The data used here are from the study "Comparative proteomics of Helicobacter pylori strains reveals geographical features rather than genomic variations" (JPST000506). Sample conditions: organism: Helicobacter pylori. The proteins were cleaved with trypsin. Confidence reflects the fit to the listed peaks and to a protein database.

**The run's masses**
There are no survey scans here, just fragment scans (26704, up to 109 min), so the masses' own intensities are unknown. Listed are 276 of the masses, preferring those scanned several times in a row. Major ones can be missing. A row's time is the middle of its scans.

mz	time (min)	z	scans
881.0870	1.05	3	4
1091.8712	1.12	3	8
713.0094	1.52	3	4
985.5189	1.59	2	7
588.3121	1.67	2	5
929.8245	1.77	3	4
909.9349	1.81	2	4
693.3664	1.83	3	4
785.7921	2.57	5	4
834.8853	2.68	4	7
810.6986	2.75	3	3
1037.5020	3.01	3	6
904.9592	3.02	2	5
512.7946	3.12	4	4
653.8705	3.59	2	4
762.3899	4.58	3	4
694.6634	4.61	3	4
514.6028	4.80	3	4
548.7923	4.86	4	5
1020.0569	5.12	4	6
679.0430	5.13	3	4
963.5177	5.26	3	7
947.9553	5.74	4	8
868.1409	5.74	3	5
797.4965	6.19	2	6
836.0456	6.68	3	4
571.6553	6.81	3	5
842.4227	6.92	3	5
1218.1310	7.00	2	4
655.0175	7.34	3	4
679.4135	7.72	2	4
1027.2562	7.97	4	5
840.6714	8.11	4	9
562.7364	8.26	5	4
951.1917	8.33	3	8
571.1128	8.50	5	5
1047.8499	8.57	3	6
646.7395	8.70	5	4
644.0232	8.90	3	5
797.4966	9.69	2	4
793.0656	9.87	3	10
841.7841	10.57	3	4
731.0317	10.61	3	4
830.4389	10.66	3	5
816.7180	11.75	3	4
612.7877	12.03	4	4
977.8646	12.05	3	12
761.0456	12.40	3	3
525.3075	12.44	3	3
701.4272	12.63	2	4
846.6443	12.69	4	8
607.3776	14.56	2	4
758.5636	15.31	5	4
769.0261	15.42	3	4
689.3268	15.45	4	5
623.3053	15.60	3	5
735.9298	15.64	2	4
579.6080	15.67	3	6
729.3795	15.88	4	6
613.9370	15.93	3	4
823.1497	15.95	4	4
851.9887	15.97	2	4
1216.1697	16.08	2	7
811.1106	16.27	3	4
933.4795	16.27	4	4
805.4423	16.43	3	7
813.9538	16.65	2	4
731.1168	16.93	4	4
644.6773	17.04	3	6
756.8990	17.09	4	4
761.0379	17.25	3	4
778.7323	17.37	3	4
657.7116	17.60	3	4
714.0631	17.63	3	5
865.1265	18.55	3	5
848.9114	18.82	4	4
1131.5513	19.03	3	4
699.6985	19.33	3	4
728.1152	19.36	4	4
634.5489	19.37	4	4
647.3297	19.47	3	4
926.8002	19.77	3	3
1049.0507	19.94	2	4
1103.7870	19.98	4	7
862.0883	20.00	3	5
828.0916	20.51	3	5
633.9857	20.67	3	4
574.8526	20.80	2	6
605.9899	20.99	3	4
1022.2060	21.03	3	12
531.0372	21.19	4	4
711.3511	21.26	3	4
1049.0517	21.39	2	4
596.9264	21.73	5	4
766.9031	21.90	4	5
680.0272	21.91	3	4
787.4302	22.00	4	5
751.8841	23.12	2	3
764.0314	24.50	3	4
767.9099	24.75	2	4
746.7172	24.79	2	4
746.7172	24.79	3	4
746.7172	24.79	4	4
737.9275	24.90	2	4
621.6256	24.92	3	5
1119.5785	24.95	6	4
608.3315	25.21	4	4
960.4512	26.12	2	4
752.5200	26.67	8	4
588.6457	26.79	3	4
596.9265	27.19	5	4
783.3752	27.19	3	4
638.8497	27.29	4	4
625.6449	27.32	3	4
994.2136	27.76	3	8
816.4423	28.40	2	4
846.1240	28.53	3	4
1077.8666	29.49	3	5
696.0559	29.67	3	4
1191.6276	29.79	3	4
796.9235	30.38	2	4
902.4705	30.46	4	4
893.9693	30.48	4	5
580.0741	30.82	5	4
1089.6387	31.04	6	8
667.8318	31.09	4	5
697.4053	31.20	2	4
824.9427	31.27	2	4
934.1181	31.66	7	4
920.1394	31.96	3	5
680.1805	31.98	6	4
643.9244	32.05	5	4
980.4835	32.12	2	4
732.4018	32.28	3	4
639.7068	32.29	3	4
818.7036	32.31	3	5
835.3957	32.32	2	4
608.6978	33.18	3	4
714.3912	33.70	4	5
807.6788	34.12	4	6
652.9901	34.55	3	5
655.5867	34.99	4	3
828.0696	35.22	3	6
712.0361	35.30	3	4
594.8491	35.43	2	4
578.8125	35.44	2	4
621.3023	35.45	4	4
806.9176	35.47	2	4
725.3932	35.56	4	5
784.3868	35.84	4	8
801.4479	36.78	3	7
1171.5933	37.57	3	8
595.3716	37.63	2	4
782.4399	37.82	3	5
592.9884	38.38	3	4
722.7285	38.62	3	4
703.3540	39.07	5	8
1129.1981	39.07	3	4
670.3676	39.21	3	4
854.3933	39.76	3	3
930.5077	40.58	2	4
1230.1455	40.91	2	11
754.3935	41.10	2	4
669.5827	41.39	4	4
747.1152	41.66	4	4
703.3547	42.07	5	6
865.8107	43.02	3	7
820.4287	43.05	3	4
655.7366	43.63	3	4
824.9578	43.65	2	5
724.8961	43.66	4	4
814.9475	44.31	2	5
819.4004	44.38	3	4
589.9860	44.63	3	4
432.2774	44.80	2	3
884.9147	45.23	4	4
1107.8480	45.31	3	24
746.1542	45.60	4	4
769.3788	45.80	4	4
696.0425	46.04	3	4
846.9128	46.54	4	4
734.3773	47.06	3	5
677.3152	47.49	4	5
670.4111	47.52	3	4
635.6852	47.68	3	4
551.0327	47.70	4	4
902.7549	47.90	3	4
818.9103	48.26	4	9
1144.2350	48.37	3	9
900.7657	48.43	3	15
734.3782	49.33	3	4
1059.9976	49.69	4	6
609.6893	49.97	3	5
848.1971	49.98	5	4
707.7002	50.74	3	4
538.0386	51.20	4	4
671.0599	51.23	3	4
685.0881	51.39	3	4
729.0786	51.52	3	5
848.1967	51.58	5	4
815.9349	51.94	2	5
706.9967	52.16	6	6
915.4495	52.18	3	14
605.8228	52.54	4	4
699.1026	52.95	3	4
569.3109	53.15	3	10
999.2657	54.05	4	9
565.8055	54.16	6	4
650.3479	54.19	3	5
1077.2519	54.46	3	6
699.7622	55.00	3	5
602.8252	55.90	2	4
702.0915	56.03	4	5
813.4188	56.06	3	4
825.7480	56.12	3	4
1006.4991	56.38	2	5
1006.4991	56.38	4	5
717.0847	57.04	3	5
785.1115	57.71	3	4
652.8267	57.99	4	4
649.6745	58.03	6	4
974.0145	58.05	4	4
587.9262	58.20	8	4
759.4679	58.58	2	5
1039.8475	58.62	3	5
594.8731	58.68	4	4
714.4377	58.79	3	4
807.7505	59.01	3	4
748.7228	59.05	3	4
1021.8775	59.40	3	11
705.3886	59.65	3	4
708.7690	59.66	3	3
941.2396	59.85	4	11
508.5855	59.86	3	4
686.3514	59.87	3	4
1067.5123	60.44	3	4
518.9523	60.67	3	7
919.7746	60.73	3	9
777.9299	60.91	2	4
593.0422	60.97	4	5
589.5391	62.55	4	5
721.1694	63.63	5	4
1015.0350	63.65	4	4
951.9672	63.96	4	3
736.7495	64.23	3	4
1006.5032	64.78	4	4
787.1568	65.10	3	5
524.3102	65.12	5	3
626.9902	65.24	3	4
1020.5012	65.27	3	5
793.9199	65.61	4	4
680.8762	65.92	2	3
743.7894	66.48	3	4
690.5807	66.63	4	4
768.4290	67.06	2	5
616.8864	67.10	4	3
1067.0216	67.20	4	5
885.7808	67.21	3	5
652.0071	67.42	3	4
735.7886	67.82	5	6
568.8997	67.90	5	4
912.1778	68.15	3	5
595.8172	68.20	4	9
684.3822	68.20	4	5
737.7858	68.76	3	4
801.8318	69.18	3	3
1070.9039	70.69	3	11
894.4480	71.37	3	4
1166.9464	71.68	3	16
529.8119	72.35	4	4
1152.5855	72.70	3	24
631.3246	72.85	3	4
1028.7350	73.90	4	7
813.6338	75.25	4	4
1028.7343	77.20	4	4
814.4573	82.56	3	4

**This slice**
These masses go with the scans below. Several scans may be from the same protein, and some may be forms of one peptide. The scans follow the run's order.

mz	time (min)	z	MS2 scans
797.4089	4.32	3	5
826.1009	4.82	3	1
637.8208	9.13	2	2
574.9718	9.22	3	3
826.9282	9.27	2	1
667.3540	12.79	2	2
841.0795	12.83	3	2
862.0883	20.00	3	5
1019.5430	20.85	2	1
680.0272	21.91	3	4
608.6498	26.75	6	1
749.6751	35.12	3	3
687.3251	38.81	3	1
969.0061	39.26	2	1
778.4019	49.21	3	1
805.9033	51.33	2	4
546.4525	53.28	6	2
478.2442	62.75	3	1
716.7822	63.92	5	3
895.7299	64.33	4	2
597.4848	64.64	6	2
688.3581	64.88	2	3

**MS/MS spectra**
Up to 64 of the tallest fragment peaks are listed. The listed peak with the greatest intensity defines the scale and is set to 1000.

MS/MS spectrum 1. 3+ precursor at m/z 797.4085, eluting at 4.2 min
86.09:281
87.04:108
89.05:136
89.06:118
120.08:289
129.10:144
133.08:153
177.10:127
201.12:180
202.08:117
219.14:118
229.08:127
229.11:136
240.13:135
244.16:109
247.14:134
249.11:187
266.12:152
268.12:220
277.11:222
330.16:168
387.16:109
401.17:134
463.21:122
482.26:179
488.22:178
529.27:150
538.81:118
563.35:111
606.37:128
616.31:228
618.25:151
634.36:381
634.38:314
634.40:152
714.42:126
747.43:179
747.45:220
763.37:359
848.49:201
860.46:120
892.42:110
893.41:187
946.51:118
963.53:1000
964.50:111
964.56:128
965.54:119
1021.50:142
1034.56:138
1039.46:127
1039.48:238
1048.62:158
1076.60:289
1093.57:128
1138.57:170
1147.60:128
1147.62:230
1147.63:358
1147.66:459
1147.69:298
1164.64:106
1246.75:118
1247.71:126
Best match: GVVHQLITDLAVFEFSNNAM[Carbamidomethyl]K
Chance of being right: 20%
Other contenders: GVVHQLITDLAVFE[Carbamidomethyl]FSNNAMK (15%)
Positional isomers that this scan does not fully resolve.
Source protein: Succinyl-CoA:3-ketoacid coenzyme A transferase subunit B (scoB, P56007), if the peptide is right
Interpreted peaks for the first candidate:
b9	963.53
b11	1147.66
b6	634.36
y13-NH3++	763.37
b10	1076.60
b7	747.45
b8	848.49
b9++	482.26
a10	1048.62
a2	129.10
a6	606.37
b12	1246.75
b10++	538.81
b9-NH3	946.51
internal SNNA	387.16

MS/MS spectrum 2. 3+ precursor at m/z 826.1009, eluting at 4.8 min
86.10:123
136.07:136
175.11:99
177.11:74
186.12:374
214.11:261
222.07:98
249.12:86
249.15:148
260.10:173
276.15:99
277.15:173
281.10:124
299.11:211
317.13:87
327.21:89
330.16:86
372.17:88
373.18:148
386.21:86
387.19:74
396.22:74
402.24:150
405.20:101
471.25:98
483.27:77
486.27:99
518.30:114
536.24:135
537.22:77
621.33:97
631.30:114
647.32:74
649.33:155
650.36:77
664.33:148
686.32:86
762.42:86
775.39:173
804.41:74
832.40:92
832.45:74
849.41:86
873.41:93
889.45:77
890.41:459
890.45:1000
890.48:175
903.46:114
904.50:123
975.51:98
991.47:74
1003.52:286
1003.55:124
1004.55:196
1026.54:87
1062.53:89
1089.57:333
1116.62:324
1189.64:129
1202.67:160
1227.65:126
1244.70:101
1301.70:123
Best match: [Carbamidomethyl]-GVISYATNQALVINSLEELQEK
Chance of being right: 40%
Other contenders: n/a
Source protein: a variant or close relative of 4-hydroxy-3-methylbut-2-enyl diphosphate reductase (ispH, P65185), if the peptide is right
Interpreted peaks:
a2	186.12
y9	1089.57
b2	214.11
y6	775.39
y10	1202.67
L/I immonium	86.10
y11	1301.70
y2	276.15
y8	975.51
b3	327.21
b10	1062.53
y3-H2O	386.21
y3-NH3	387.19
b4-H2O	396.22
b9	991.47

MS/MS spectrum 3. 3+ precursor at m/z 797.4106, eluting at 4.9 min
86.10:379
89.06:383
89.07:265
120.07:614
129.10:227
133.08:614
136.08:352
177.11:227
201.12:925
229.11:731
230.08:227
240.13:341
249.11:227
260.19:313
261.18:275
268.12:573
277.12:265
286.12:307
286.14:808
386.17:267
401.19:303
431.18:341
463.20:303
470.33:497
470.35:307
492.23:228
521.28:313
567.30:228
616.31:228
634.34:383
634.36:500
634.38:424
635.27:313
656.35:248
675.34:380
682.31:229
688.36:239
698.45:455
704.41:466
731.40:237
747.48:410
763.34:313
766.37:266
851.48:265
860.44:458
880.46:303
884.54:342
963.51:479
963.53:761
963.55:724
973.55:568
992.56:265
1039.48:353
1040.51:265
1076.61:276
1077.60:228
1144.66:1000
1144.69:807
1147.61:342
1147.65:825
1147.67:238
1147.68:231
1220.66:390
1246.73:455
Best match: GVVHQLITDLAVFEFSNNAM[Carbamidomethyl]K
Chance of being right: 25%
Other contenders: GVVHQLITDLAVFE[Carbamidomethyl]FSNNAMK (10%)
Positional isomers that this scan does not fully resolve.
Source protein: Succinyl-CoA:3-ketoacid coenzyme A transferase subunit B (scoB, P56007), if the peptide is right
Interpreted peaks for the first candidate:
b11	1147.65
b9	963.53
b6	634.36
b12	1246.73
b7	747.48
L/I immonium	86.10
b5	521.28
y13-NH3++	763.34
b10	1076.61
a2	129.10

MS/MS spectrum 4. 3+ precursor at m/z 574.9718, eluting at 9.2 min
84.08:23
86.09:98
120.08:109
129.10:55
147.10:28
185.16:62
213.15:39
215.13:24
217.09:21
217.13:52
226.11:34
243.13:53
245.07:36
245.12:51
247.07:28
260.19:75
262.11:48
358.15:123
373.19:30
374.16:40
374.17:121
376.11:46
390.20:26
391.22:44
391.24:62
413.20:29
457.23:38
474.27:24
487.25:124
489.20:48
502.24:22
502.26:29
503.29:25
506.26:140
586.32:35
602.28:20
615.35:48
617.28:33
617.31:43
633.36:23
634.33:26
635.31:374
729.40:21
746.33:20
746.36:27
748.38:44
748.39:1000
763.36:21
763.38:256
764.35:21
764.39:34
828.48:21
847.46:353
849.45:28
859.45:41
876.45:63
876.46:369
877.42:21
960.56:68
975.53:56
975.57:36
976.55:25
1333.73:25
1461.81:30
Best match: FNKPFELVLEDMLK
Chance of being right: 99%
Other contenders: n/a
Source protein: Aminodeoxyfutalosine synthase (mqnE, A0AAE7TSM8)
Interpreted peaks:
y6	748.39
y5	635.31
b7	876.46
y7	847.46
b6	763.38
y4	506.26
internal PFE	374.17
L/I immonium	86.09
y2	260.19
y8	960.56
y3	391.24
b8	975.53
internal EL	243.13
y4-NH3++	245.12
internal LEDM	489.20
b2	262.11
internal EDM	376.11
b5-NH3	617.31
b7-NH3	859.45
internal VLED	457.23
internal PFELV	586.32
b6 M+1	764.39
y12	1461.81
b3-NH3	373.19
internal KPFE	502.26
b6-NH3	746.36
b3	390.20
b5	634.33
y11	1333.73
K-NH3 immonium	84.08

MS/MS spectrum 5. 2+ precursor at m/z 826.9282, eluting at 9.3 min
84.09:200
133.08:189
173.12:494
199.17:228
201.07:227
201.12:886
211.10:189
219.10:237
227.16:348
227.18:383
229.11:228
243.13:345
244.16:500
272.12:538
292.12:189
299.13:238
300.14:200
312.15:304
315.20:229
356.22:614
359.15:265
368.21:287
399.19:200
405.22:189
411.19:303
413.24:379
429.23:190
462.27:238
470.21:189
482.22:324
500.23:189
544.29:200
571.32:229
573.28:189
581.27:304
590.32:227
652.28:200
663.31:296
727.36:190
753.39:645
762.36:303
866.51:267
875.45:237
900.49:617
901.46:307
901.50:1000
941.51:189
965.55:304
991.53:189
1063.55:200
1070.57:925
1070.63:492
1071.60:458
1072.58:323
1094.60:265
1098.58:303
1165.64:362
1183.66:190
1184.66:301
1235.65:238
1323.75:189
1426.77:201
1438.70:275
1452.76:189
Best match: SLESAAEVLYQFAPK
Chance of being right: 99%
Other contenders: n/a
Source protein: Vacuolating cytotoxin autotransporter (vacA, A0A286P1E6)
Interpreted peaks:
b2	201.12
y6	753.39
b9	900.49
y2	244.16
a2	173.12
internal AEVL	413.24
y10	1165.64
b3-H2O	312.15
y8	965.55
y7	866.51
internal ESAA	359.15
y9	1094.60
y4	462.27
y3	315.20
y5	590.32
b4-H2O	399.19
b10	1063.55
internal LYQ	405.22
y5-NH3	573.28
y12	1323.75
y13	1452.76

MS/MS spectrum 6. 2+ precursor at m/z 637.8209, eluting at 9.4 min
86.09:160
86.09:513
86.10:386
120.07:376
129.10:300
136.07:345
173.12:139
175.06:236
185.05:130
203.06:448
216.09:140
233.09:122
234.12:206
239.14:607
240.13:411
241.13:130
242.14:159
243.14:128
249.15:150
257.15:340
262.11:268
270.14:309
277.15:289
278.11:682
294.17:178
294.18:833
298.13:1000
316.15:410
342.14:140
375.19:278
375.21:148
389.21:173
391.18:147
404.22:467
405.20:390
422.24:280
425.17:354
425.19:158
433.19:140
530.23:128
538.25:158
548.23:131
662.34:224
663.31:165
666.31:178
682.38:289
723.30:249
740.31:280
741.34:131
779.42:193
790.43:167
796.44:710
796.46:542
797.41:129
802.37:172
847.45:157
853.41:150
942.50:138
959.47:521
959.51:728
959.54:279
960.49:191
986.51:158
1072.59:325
Best match: DSLYNFIQKF
Chance of being right: 99%
Other contenders: n/a
Source protein: Aminodeoxyfutalosine synthase (mqnE, A0AAE7TSM8)
Interpreted peaks:
b3-H2O	298.13
y2	294.18
y7	959.51
y6	796.44
b3	316.15
y3-NH3	405.20
y8	1072.59
y2-NH3	277.15
y5	682.38
y3	422.24
b6	740.31
b6-NH3	723.30
y6-NH3	779.42
internal FIQ	389.21
b7	853.41
y7-NH3	942.50
b2-H2O	185.05

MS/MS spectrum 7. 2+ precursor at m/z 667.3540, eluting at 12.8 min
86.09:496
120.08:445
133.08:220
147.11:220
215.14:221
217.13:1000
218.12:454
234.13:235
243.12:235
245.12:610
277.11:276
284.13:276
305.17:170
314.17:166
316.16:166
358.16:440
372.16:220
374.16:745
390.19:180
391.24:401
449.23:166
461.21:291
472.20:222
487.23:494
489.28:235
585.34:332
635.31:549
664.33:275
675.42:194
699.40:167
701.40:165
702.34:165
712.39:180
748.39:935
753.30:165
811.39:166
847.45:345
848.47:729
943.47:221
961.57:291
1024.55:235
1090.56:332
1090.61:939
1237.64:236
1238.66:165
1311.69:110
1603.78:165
Relative to scan 4, the neutral mass is about 389.20 Da lighter. Recurring here: scan 4's y3, y5, y6 and y7.
Best match: PFELVLEDMLK
Chance of being right: 99%
Other contenders: n/a
Source protein: Aminodeoxyfutalosine synthase (mqnE, A0AAE7TSM8)
Interpreted peaks:
a2	217.13
y6	748.39
b3	374.16
b2	245.12
y5	635.31
L/I immonium	86.09
b4	487.23
F immonium	120.08
internal LED	358.16
y3	391.24
y7	847.45
b8	943.47
y1	147.11
b6	699.40

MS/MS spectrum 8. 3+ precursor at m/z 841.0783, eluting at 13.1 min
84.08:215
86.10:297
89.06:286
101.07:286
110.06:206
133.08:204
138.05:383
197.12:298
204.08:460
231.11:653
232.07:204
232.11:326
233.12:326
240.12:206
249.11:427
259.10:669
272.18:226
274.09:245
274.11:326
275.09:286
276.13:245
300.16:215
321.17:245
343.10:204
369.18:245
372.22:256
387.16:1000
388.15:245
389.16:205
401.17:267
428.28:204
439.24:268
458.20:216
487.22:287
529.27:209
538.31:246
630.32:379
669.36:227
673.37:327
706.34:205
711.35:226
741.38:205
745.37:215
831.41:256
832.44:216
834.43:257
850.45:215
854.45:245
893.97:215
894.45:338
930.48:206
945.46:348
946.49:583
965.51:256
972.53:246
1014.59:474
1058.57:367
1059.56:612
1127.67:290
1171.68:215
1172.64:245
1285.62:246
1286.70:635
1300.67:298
Best match: EFQAC[Carbamidomethyl]VSWNIN[Deamidated]LLDSLTHASSK
Chance of being right: 30%
Other contenders: EFQAC[Carbamidomethyl]VSWN[Deamidated]INLLDSLTHASSK (5%)
Positional isomers that this scan does not fully resolve.
Source protein: Thiaminase II (tenA, A0AAE7P8M3), if the peptide is right
Interpreted peaks for the first candidate:
b3-H2O	387.16
b2-H2O	259.10
y12	1286.70
a2	249.11
y6	630.32
y10	1058.57
y9	945.46
L/I immonium	86.10
Q immonium	101.07
internal SLTH	439.24
y7++	372.22
y3	321.17
b3-NH3	388.15
b4-H2O	458.20
K-NH3 immonium	84.08
y15++	850.45
y16++	893.97
y11	1171.68
y5	529.27

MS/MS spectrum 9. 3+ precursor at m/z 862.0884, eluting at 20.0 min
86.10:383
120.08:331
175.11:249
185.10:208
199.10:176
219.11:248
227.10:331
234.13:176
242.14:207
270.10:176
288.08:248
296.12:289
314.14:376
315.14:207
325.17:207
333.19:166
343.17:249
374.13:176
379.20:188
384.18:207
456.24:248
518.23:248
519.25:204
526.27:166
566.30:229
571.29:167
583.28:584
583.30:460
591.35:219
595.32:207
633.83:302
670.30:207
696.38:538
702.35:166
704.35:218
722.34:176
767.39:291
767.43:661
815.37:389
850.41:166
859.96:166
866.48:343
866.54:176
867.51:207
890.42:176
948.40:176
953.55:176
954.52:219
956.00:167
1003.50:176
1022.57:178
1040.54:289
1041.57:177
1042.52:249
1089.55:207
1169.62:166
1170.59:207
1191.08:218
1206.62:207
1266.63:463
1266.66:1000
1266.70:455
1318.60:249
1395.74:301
Best match: LQLNDC[Carbamidomethyl]ALNFEPESSVALGFGFR
Chance of being right: 99%
Other contenders: n/a
Source protein: Elongation factor 4 (lepA, O25122)
Interpreted peaks:
y12	1266.66
y7	767.43
y6	696.38
y5	583.30
b7	815.37
internal PES	314.14
y8	866.48
F immonium	120.08
y12++	633.83
y13	1395.74
y10	1040.54
b11	1318.60
y1	175.11
b9	1042.52
b5-H2O	566.30
b2	242.14
y3	379.20
y10-H2O	1022.57
y9	953.55
y4	526.27
y11	1169.62

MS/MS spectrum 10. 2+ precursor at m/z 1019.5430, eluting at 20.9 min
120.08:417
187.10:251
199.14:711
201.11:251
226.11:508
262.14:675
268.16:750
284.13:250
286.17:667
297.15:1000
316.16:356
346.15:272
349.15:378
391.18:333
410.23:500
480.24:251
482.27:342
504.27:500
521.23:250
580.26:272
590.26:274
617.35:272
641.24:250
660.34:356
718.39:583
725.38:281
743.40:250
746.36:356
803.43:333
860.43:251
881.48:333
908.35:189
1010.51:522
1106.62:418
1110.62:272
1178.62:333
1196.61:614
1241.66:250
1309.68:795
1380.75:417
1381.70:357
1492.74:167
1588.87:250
Best match: VVSFPQALSVEYTLLEDK
Chance of being right: 99%
Other contenders: n/a
Source protein: RNA-binding protein (BIZ48_06950, A0A0J8H538)
Interpreted peaks:
internal PQA	297.15
y11	1309.68
b3-H2O	268.16
b2	199.14
y2	262.14
b3	286.17
y10	1196.61
y6	718.39
y8	1010.51
y4	504.27
y12	1380.75
y13-NH3++	746.36
y3	391.18
y14++	803.43
y7	881.48
y10-H2O	1178.62
y5	617.35
y14-NH3	1588.87

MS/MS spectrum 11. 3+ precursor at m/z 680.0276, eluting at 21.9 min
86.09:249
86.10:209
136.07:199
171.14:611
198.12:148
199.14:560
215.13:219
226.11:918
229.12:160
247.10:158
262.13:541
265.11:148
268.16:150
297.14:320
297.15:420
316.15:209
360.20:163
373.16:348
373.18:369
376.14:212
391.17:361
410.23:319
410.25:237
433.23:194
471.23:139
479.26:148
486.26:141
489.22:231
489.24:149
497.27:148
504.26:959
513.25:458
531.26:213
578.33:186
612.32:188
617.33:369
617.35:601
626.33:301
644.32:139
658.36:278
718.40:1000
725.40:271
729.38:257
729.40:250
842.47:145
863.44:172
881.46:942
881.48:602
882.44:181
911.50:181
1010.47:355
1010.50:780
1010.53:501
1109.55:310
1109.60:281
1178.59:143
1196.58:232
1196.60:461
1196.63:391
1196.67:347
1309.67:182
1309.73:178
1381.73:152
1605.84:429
The same neutral mass as scan 10, in a different charge state. The peaks in common include that scan's y2, y3, y4, y5, y6, y8, y10 and y11.
Best match: VVSFPQALSVEYTLLEDK
Chance of being right: 99%
Other contenders: n/a
Source protein: RNA-binding protein (BIZ48_06950, A0A0J8H538)
Interpreted peaks:
y6	718.40
y4	504.26
y7	881.46
internal PQ	226.11
y8	1010.50
a2	171.14
y5	617.35
b2	199.14
y2	262.13
b10-H2O	1010.53
y10	1196.60
y14	1605.84
internal PQA	297.15
y3-H2O	373.18
y3	391.17
internal PQAL	410.23
y9	1109.55
b6	658.36
b7	729.40
L/I immonium	86.09
internal SVE	316.15
b4	433.23
y11	1309.67
b9-H2O	911.50
y7-H2O	863.44
internal VE	229.12
b3-H2O	268.16
internal PQALS	497.27
b8	842.47
y10-H2O	1178.59
y4-H2O	486.26
internal LLED	471.23

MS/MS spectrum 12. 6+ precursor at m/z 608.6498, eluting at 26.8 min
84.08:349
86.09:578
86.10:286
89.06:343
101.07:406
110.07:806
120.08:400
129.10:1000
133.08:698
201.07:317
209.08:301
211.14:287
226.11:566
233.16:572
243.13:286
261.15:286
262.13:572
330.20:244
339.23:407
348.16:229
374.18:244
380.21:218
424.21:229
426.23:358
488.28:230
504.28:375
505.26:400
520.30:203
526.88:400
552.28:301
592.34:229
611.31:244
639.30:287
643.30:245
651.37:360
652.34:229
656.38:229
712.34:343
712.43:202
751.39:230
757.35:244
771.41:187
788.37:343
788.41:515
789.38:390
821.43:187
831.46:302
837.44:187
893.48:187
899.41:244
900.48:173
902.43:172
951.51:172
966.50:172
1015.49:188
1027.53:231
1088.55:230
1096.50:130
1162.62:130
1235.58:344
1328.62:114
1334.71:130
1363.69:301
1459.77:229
Best match: MNKPLKPSQIFIGSDHAGLHLAEFVQHFLEDK
Chance of being right: 90%
Other contenders: n/a
Source protein: Ribose 5-phosphate isomerase B (rpiB, A0AAE7AQV7)
Interpreted peaks:
H immonium	110.07
L/I immonium	86.09
y2	262.13
y6	788.41
Q immonium	101.07
F immonium	120.08
y4	504.28
internal PSQI	426.23
K-NH3 immonium	84.08
b3	374.18
y7-NH3	899.41
y19-NH3++	1088.55
internal AEF	348.16
y26-NH3++	1459.77
b6	712.43
y8	1015.49
b14++	771.41
y22+++	837.44
y9	1162.62

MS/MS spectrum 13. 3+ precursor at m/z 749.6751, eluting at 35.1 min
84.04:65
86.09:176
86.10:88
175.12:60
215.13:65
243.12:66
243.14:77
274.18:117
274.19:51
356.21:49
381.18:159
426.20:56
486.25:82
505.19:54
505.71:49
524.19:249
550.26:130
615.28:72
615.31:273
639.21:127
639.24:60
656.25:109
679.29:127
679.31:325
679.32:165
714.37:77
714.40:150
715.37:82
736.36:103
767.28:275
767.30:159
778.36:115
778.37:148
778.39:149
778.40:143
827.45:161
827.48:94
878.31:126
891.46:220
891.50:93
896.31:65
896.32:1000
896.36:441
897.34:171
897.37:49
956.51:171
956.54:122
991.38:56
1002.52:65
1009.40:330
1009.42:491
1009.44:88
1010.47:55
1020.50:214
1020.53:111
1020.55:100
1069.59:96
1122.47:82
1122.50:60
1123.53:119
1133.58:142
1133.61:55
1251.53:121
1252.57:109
Best match: not identified

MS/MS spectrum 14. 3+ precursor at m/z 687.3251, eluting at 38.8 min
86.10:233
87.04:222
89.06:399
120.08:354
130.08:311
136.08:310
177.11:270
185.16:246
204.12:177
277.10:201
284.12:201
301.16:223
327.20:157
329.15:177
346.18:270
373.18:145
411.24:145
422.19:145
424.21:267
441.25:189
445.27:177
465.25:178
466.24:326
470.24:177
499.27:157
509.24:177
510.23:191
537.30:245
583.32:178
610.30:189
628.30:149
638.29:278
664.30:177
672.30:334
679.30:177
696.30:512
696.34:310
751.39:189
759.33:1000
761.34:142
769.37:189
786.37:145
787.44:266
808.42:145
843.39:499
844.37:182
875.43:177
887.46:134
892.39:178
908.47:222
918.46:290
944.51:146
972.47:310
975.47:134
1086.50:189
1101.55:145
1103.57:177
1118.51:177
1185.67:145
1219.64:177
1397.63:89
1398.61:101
Best match: EFLEHLGYEVFC[Carbamidomethyl]AFNGK
Chance of being right: 90%
Other contenders: n/a
Source protein: Two-component regulator (BCM300_01308, A0A238GWL7)
Interpreted peaks:
y6	696.30
y7	843.39
F immonium	120.08
Y immonium	136.08
b5-H2O	638.29
y3-NH3	301.16
b6-H2O	751.39
b6	769.37
y4	465.25
y15++	892.39
y2	204.12
y6-NH3	679.30
b9	1118.51
y7++	422.19
b7-H2O	808.42

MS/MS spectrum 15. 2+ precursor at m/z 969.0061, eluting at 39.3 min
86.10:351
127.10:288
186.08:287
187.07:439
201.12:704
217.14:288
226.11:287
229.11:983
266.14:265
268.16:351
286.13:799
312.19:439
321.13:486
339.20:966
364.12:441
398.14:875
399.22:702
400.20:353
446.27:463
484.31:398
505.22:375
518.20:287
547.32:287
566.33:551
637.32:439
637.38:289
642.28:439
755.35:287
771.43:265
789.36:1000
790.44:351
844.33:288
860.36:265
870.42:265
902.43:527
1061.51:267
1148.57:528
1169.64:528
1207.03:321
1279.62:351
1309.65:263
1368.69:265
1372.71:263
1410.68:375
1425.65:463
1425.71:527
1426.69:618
Best match: DLLGIGGYFVLFHNEDK
Chance of being right: 90%
Other contenders: n/a
Source protein: Uncharacterized protein (EC574_04190, A0A438ZJB2)
Interpreted peaks:
y6	789.36
b2	229.11
a2	201.12
b4	399.22
y9	1148.57
y7	902.43
y12	1425.65
y5	642.28
y4	505.22
b8-H2O	771.43
y11	1368.69

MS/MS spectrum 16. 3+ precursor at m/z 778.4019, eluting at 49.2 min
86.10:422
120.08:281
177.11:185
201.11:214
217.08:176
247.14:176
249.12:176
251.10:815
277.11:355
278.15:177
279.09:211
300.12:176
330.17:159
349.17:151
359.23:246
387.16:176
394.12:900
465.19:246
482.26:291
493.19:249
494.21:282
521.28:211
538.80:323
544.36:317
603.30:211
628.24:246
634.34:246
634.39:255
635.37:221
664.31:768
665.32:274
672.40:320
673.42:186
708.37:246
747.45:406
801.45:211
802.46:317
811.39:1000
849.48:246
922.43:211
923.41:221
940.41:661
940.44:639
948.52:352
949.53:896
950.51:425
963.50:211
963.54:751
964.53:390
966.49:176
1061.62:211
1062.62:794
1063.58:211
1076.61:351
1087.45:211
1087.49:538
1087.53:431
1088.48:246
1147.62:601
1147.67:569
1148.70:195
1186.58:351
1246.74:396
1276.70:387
Best match: GVVHQLITDLAVFEFSNNAMK
Chance of being right: 99%
Other contenders: n/a
Source protein: Succinyl-CoA:3-ketoacid coenzyme A transferase subunit B (scoB, P56007)
Interpreted peaks:
y7	811.39
y6	664.31
b9	963.54
y8	940.41
b11	1147.67
y9	1087.49
L/I immonium	86.10
b7	747.45
b12	1246.74
b10	1076.61
y10	1186.58
b10++	538.80
b9++	482.26
y6 M+1	665.32
b6	634.34
y8-NH3	923.41
b5	521.28
y8-H2O	922.43
y2	278.15
internal SNNA	387.16
internal ITD	330.17
Likely also present: DYDVLFEEAIALR, charge 2, m/z 777.39; its peaks: b3 394.12, b4 493.19, y6 672.40, y7 801.45, y8 948.52

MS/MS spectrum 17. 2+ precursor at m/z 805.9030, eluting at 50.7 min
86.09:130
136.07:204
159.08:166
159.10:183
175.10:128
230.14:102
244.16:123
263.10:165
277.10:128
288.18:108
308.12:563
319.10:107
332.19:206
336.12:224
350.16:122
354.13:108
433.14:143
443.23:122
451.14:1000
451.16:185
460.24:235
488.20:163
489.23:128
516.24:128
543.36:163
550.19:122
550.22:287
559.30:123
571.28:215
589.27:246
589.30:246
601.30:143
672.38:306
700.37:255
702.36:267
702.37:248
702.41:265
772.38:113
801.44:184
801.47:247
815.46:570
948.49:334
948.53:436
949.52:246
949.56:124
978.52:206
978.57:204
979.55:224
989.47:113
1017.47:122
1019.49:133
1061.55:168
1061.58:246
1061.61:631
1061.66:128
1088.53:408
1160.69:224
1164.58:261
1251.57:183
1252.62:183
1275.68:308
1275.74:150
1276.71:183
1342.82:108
Best match: ASLSTNAAHLNIGEGGV
Chance of being right: 70%
Other contenders: n/a
Source protein: a variant or close relative of Vacuolating cytotoxin autotransporter (vacA, A0A286P1E6), if the peptide is right
Interpreted peaks:
b10-H2O	948.49
b5	460.24
y13	1252.62
b2	159.08
y11-H2O	1019.49
y2	175.10
a3	244.16
Likely also present: VPDGFAITSEAYWYLLEQGGAK, charge 3, m/z 805.73; its peaks: b5 516.24, y6 589.30, b7 700.37, y7 702.37, y8 815.46, y9 978.52, b11 1088.53

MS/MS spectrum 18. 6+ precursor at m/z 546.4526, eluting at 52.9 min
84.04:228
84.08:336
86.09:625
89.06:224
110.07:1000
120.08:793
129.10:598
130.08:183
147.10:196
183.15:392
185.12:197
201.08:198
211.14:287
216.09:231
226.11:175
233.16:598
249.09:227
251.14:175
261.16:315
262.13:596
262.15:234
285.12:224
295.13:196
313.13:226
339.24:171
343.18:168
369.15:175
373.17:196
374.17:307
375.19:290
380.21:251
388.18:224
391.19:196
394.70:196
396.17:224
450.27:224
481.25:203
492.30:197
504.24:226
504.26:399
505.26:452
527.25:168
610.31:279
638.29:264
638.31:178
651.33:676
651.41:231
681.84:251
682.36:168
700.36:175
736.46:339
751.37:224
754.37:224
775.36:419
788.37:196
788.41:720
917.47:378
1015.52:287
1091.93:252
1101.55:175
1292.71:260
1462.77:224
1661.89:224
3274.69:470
Relative to scan 12, this peptide measures about 373.18 Da lighter. Recurring here: scan 12's y2, y6 and y8. Shifted by that mass: that scan's b6 to 339.24 (b3 here).
Best match: PLKPSQIFIGSDHAGLHLAEFVQHFLEDK
Chance of being right: 90%
Other contenders: n/a
Source protein: Ribose 5-phosphate isomerase B (rpiB, A0AAE7AQV7)
Interpreted peaks:
y6	788.41
y5	651.33
L/I immonium	86.09
y2	262.13
y4	504.26
a2	183.15
K-NH3 immonium	84.08
y8	1015.52
b2	211.14
y11++	681.84
b6	651.41
E-H2O immonium	84.04
internal EFVQ	504.24
b16	1661.89
y3-H2O	373.17
y3	391.19
y6++	394.70
y1-NH3	130.08
b3	339.24
internal HFLE	527.25

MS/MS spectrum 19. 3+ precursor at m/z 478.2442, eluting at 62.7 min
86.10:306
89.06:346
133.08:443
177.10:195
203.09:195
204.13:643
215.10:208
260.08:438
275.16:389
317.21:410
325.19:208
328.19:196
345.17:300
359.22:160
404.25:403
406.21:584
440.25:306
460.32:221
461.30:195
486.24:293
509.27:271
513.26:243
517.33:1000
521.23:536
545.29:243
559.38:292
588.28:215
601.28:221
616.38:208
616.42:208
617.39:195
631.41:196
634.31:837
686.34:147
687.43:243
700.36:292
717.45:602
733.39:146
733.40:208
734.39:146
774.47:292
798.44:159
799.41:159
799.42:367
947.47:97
Best match: none found

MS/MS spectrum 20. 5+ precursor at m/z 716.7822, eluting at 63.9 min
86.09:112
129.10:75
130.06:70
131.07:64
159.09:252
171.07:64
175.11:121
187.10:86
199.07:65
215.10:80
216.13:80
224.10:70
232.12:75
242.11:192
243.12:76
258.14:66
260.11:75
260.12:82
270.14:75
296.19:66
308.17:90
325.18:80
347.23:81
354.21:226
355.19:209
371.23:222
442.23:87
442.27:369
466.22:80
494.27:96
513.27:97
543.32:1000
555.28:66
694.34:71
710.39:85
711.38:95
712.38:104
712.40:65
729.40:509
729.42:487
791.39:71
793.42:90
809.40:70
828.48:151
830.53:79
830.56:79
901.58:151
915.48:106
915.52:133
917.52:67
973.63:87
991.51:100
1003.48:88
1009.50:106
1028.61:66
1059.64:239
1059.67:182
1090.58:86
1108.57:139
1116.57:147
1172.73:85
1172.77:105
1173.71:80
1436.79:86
Best match: ESVSVAHVEAVSKLPSKEELMGMLLSVWTAPVR
Chance of being right: 90%
Other contenders: n/a
Source protein: a variant or close relative of Large ribosomal subunit protein uL10 (rplJ, P56036)
Interpreted peaks:
y5	543.32
y6	729.40
y4	442.27
y3-NH3	354.21
y3	371.23
y7	828.48
b11	1108.57
y8	915.52
b10	1009.50
y6-NH3	712.38
b10-H2O	991.51
y6-H2O	711.38
internal VAH	308.17
internal PSKE	442.23
b11-H2O	1090.58
b14	1436.79
b14-NH3++	710.39
b8-H2O	791.39
b8	809.40
b6-H2O	555.28
internal KE	258.14
y9	1028.61
b2-H2O	199.07

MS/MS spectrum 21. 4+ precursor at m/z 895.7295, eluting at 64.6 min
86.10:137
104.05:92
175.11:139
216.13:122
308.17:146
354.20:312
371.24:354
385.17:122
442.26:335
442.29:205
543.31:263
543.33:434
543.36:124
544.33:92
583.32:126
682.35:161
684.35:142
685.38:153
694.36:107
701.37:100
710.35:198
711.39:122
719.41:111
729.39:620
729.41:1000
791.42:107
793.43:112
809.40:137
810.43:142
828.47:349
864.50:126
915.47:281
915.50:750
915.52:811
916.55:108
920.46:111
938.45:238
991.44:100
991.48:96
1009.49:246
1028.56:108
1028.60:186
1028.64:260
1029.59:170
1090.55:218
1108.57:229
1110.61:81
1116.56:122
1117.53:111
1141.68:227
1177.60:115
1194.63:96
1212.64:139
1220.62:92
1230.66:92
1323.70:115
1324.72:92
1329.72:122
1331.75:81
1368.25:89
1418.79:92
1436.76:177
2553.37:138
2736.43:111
The same neutral mass as scan 20, in a different charge state. Shared peaks include that scan's b8, b10, b11, b14, y3, y5, y7 and y9.
Best match: ESVSVAHVEAVSKLPSKEELMGMLLSVWTAPVR
Chance of being right: 99%
Other contenders: n/a
Source protein: a variant or close relative of Large ribosomal subunit protein uL10 (rplJ, P56036)
Interpreted peaks:
y6	729.41
y8	915.50
y5	543.33
y3	371.24
y7	828.47
y3-NH3	354.20
b10	1009.49
b9	938.45
b11	1108.57
y10	1141.68
b11-H2O	1090.55
y4	442.29
b7	710.35
y9	1028.60
b14	1436.76
a7	682.35
internal VAH	308.17
internal PSKEEL	684.35
y7-H2O	810.43
y23-H2O	2553.37
L/I immonium	86.10
b8	809.40
y6-H2O	711.39
b4-H2O	385.17
y12	1329.72
b12-H2O	1177.60
b13	1323.70
b21-NH3++	1117.53
b9-H2O	920.46
b8-H2O	791.42
b10-H2O	991.48
b25-NH3++	1324.72
y5 M+1	544.33
b14-H2O	1418.79
b26-NH3++	1368.25

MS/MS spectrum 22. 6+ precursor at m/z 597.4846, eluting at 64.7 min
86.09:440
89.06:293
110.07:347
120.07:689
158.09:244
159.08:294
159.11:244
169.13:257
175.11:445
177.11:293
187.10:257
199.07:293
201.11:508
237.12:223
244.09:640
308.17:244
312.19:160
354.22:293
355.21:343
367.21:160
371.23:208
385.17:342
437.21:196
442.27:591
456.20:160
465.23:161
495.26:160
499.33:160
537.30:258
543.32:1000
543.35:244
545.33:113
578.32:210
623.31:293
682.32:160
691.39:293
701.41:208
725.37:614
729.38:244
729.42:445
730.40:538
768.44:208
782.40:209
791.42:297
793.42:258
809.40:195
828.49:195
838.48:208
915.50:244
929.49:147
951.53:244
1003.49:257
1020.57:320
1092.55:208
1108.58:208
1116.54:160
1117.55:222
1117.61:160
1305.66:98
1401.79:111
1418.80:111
Same neutral mass as scan 20, in a different charge state. The peaks in common include that scan's b8, b11, y3, y4, y5 and y7.
Best match: ESVSVAHVEAVSKLPSKEELMGMLLSVWTAPVR
Chance of being right: 90%
Other contenders: n/a
Source protein: a variant or close relative of Large ribosomal subunit protein uL10 (rplJ, P56036)
Interpreted peaks:
y5	543.32
y4	442.27
y1	175.11
y6	729.42
H immonium	110.07
b4-H2O	385.17
b8-H2O	791.42
b2-H2O	199.07
y3-NH3	354.22
y1-NH3	158.09
internal VAH	308.17
y8	915.50
b21-NH3++	1117.55
y3	371.23
b11	1108.58
internal AHVE	437.21
b8	809.40
y7	828.49
b14-H2O	1418.80
b13-H2O	1305.66

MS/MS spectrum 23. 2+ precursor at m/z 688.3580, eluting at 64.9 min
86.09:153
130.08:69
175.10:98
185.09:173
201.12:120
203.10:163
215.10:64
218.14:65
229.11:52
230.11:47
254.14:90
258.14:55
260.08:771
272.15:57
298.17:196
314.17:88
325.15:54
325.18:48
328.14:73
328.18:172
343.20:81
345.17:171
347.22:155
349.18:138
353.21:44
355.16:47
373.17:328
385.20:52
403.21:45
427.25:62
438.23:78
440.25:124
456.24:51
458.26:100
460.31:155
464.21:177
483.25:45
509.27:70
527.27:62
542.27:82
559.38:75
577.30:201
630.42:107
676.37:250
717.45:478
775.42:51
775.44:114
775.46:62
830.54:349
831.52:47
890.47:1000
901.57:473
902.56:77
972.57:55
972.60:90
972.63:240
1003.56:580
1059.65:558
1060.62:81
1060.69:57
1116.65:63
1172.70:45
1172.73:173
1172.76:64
Best match: SGDLIDVVLDMAK
Chance of being right: 99%
Other contenders: n/a
Source protein: Universal stress protein HP_0031 (HP_0031, P64649)
Interpreted peaks:
y8	890.47
b3	260.08
y9	1003.56
b4	373.17
y6	676.37
y5	577.30
y4	464.21
internal IDV	328.18
a4	345.17
L/I immonium	86.09
y3	349.18
y2-NH3	201.12
y7	775.44
internal DVV	314.17
y2	218.14
y10	1116.65
internal IDVV	427.25
b4-H2O	355.16

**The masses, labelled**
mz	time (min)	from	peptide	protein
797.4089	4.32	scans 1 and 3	GVVHQLITDLAVFEFSNNAM[Carbamidomethyl]K (only a guess)	scoB, if the peptide is right
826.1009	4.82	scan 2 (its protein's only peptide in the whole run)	[Carbamidomethyl]-GVISYATNQALVINSLEELQEK (only a guess)	a variant or close relative of ispH, if the peptide is right (rests on one peptide)
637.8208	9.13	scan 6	DSLYNFIQKF	mqnE
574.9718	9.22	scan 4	FNKPFELVLEDMLK	mqnE
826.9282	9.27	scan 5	SLESAAEVLYQFAPK	vacA
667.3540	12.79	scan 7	PFELVLEDMLK	mqnE
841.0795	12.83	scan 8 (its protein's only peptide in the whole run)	EFQAC[Carbamidomethyl]VSWNIN[Deamidated]LLDSLTHASSK (only a guess)	tenA, if the peptide is right (rests on one peptide)
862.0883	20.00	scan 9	LQLNDC[Carbamidomethyl]ALNFEPESSVALGFGFR	lepA
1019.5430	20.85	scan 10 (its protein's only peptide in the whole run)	VVSFPQALSVEYTLLEDK	RNA-binding protein (A0A0J8H538) (rests on one peptide)
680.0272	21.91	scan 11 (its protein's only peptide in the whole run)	VVSFPQALSVEYTLLEDK	RNA-binding protein (A0A0J8H538) (rests on one peptide)
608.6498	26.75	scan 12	MNKPLKPSQIFIGSDHAGLHLAEFVQHFLEDK	rpiB
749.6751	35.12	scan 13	unlabelled	-
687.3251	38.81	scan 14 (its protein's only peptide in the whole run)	EFLEHLGYEVFC[Carbamidomethyl]AFNGK	Two-component regulator (A0A238GWL7) (rests on one peptide)
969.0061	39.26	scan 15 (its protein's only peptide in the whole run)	DLLGIGGYFVLFHNEDK	Uncharacterized protein (A0A438ZJB2) (rests on one peptide)
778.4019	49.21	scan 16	GVVHQLITDLAVFEFSNNAMK	scoB
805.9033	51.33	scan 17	ASLSTNAAHLNIGEGGV (uncertain)	a variant or close relative of vacA, if the peptide is right
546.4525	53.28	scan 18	PLKPSQIFIGSDHAGLHLAEFVQHFLEDK	rpiB
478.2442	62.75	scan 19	unlabelled	-
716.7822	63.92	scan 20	ESVSVAHVEAVSKLPSKEELMGMLLSVWTAPVR	a variant or close relative of rplJ
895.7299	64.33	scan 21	ESVSVAHVEAVSKLPSKEELMGMLLSVWTAPVR	a variant or close relative of rplJ
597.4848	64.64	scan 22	ESVSVAHVEAVSKLPSKEELMGMLLSVWTAPVR	a variant or close relative of rplJ
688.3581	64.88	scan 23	SGDLIDVVLDMAK	HP_0031

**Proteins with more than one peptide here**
- Scans 4, 6 and 7: 3 peptides of Aminodeoxyfutalosine synthase (mqnE, A0AAE7TSM8). These scans cover residues 146-159 and 351-360 of its 360 residues.
- Scans 12 and 18: 2 peptides of Ribose 5-phosphate isomerase B (rpiB, A0AAE7AQV7). These scans cover residues 1-32 of its 153 residues.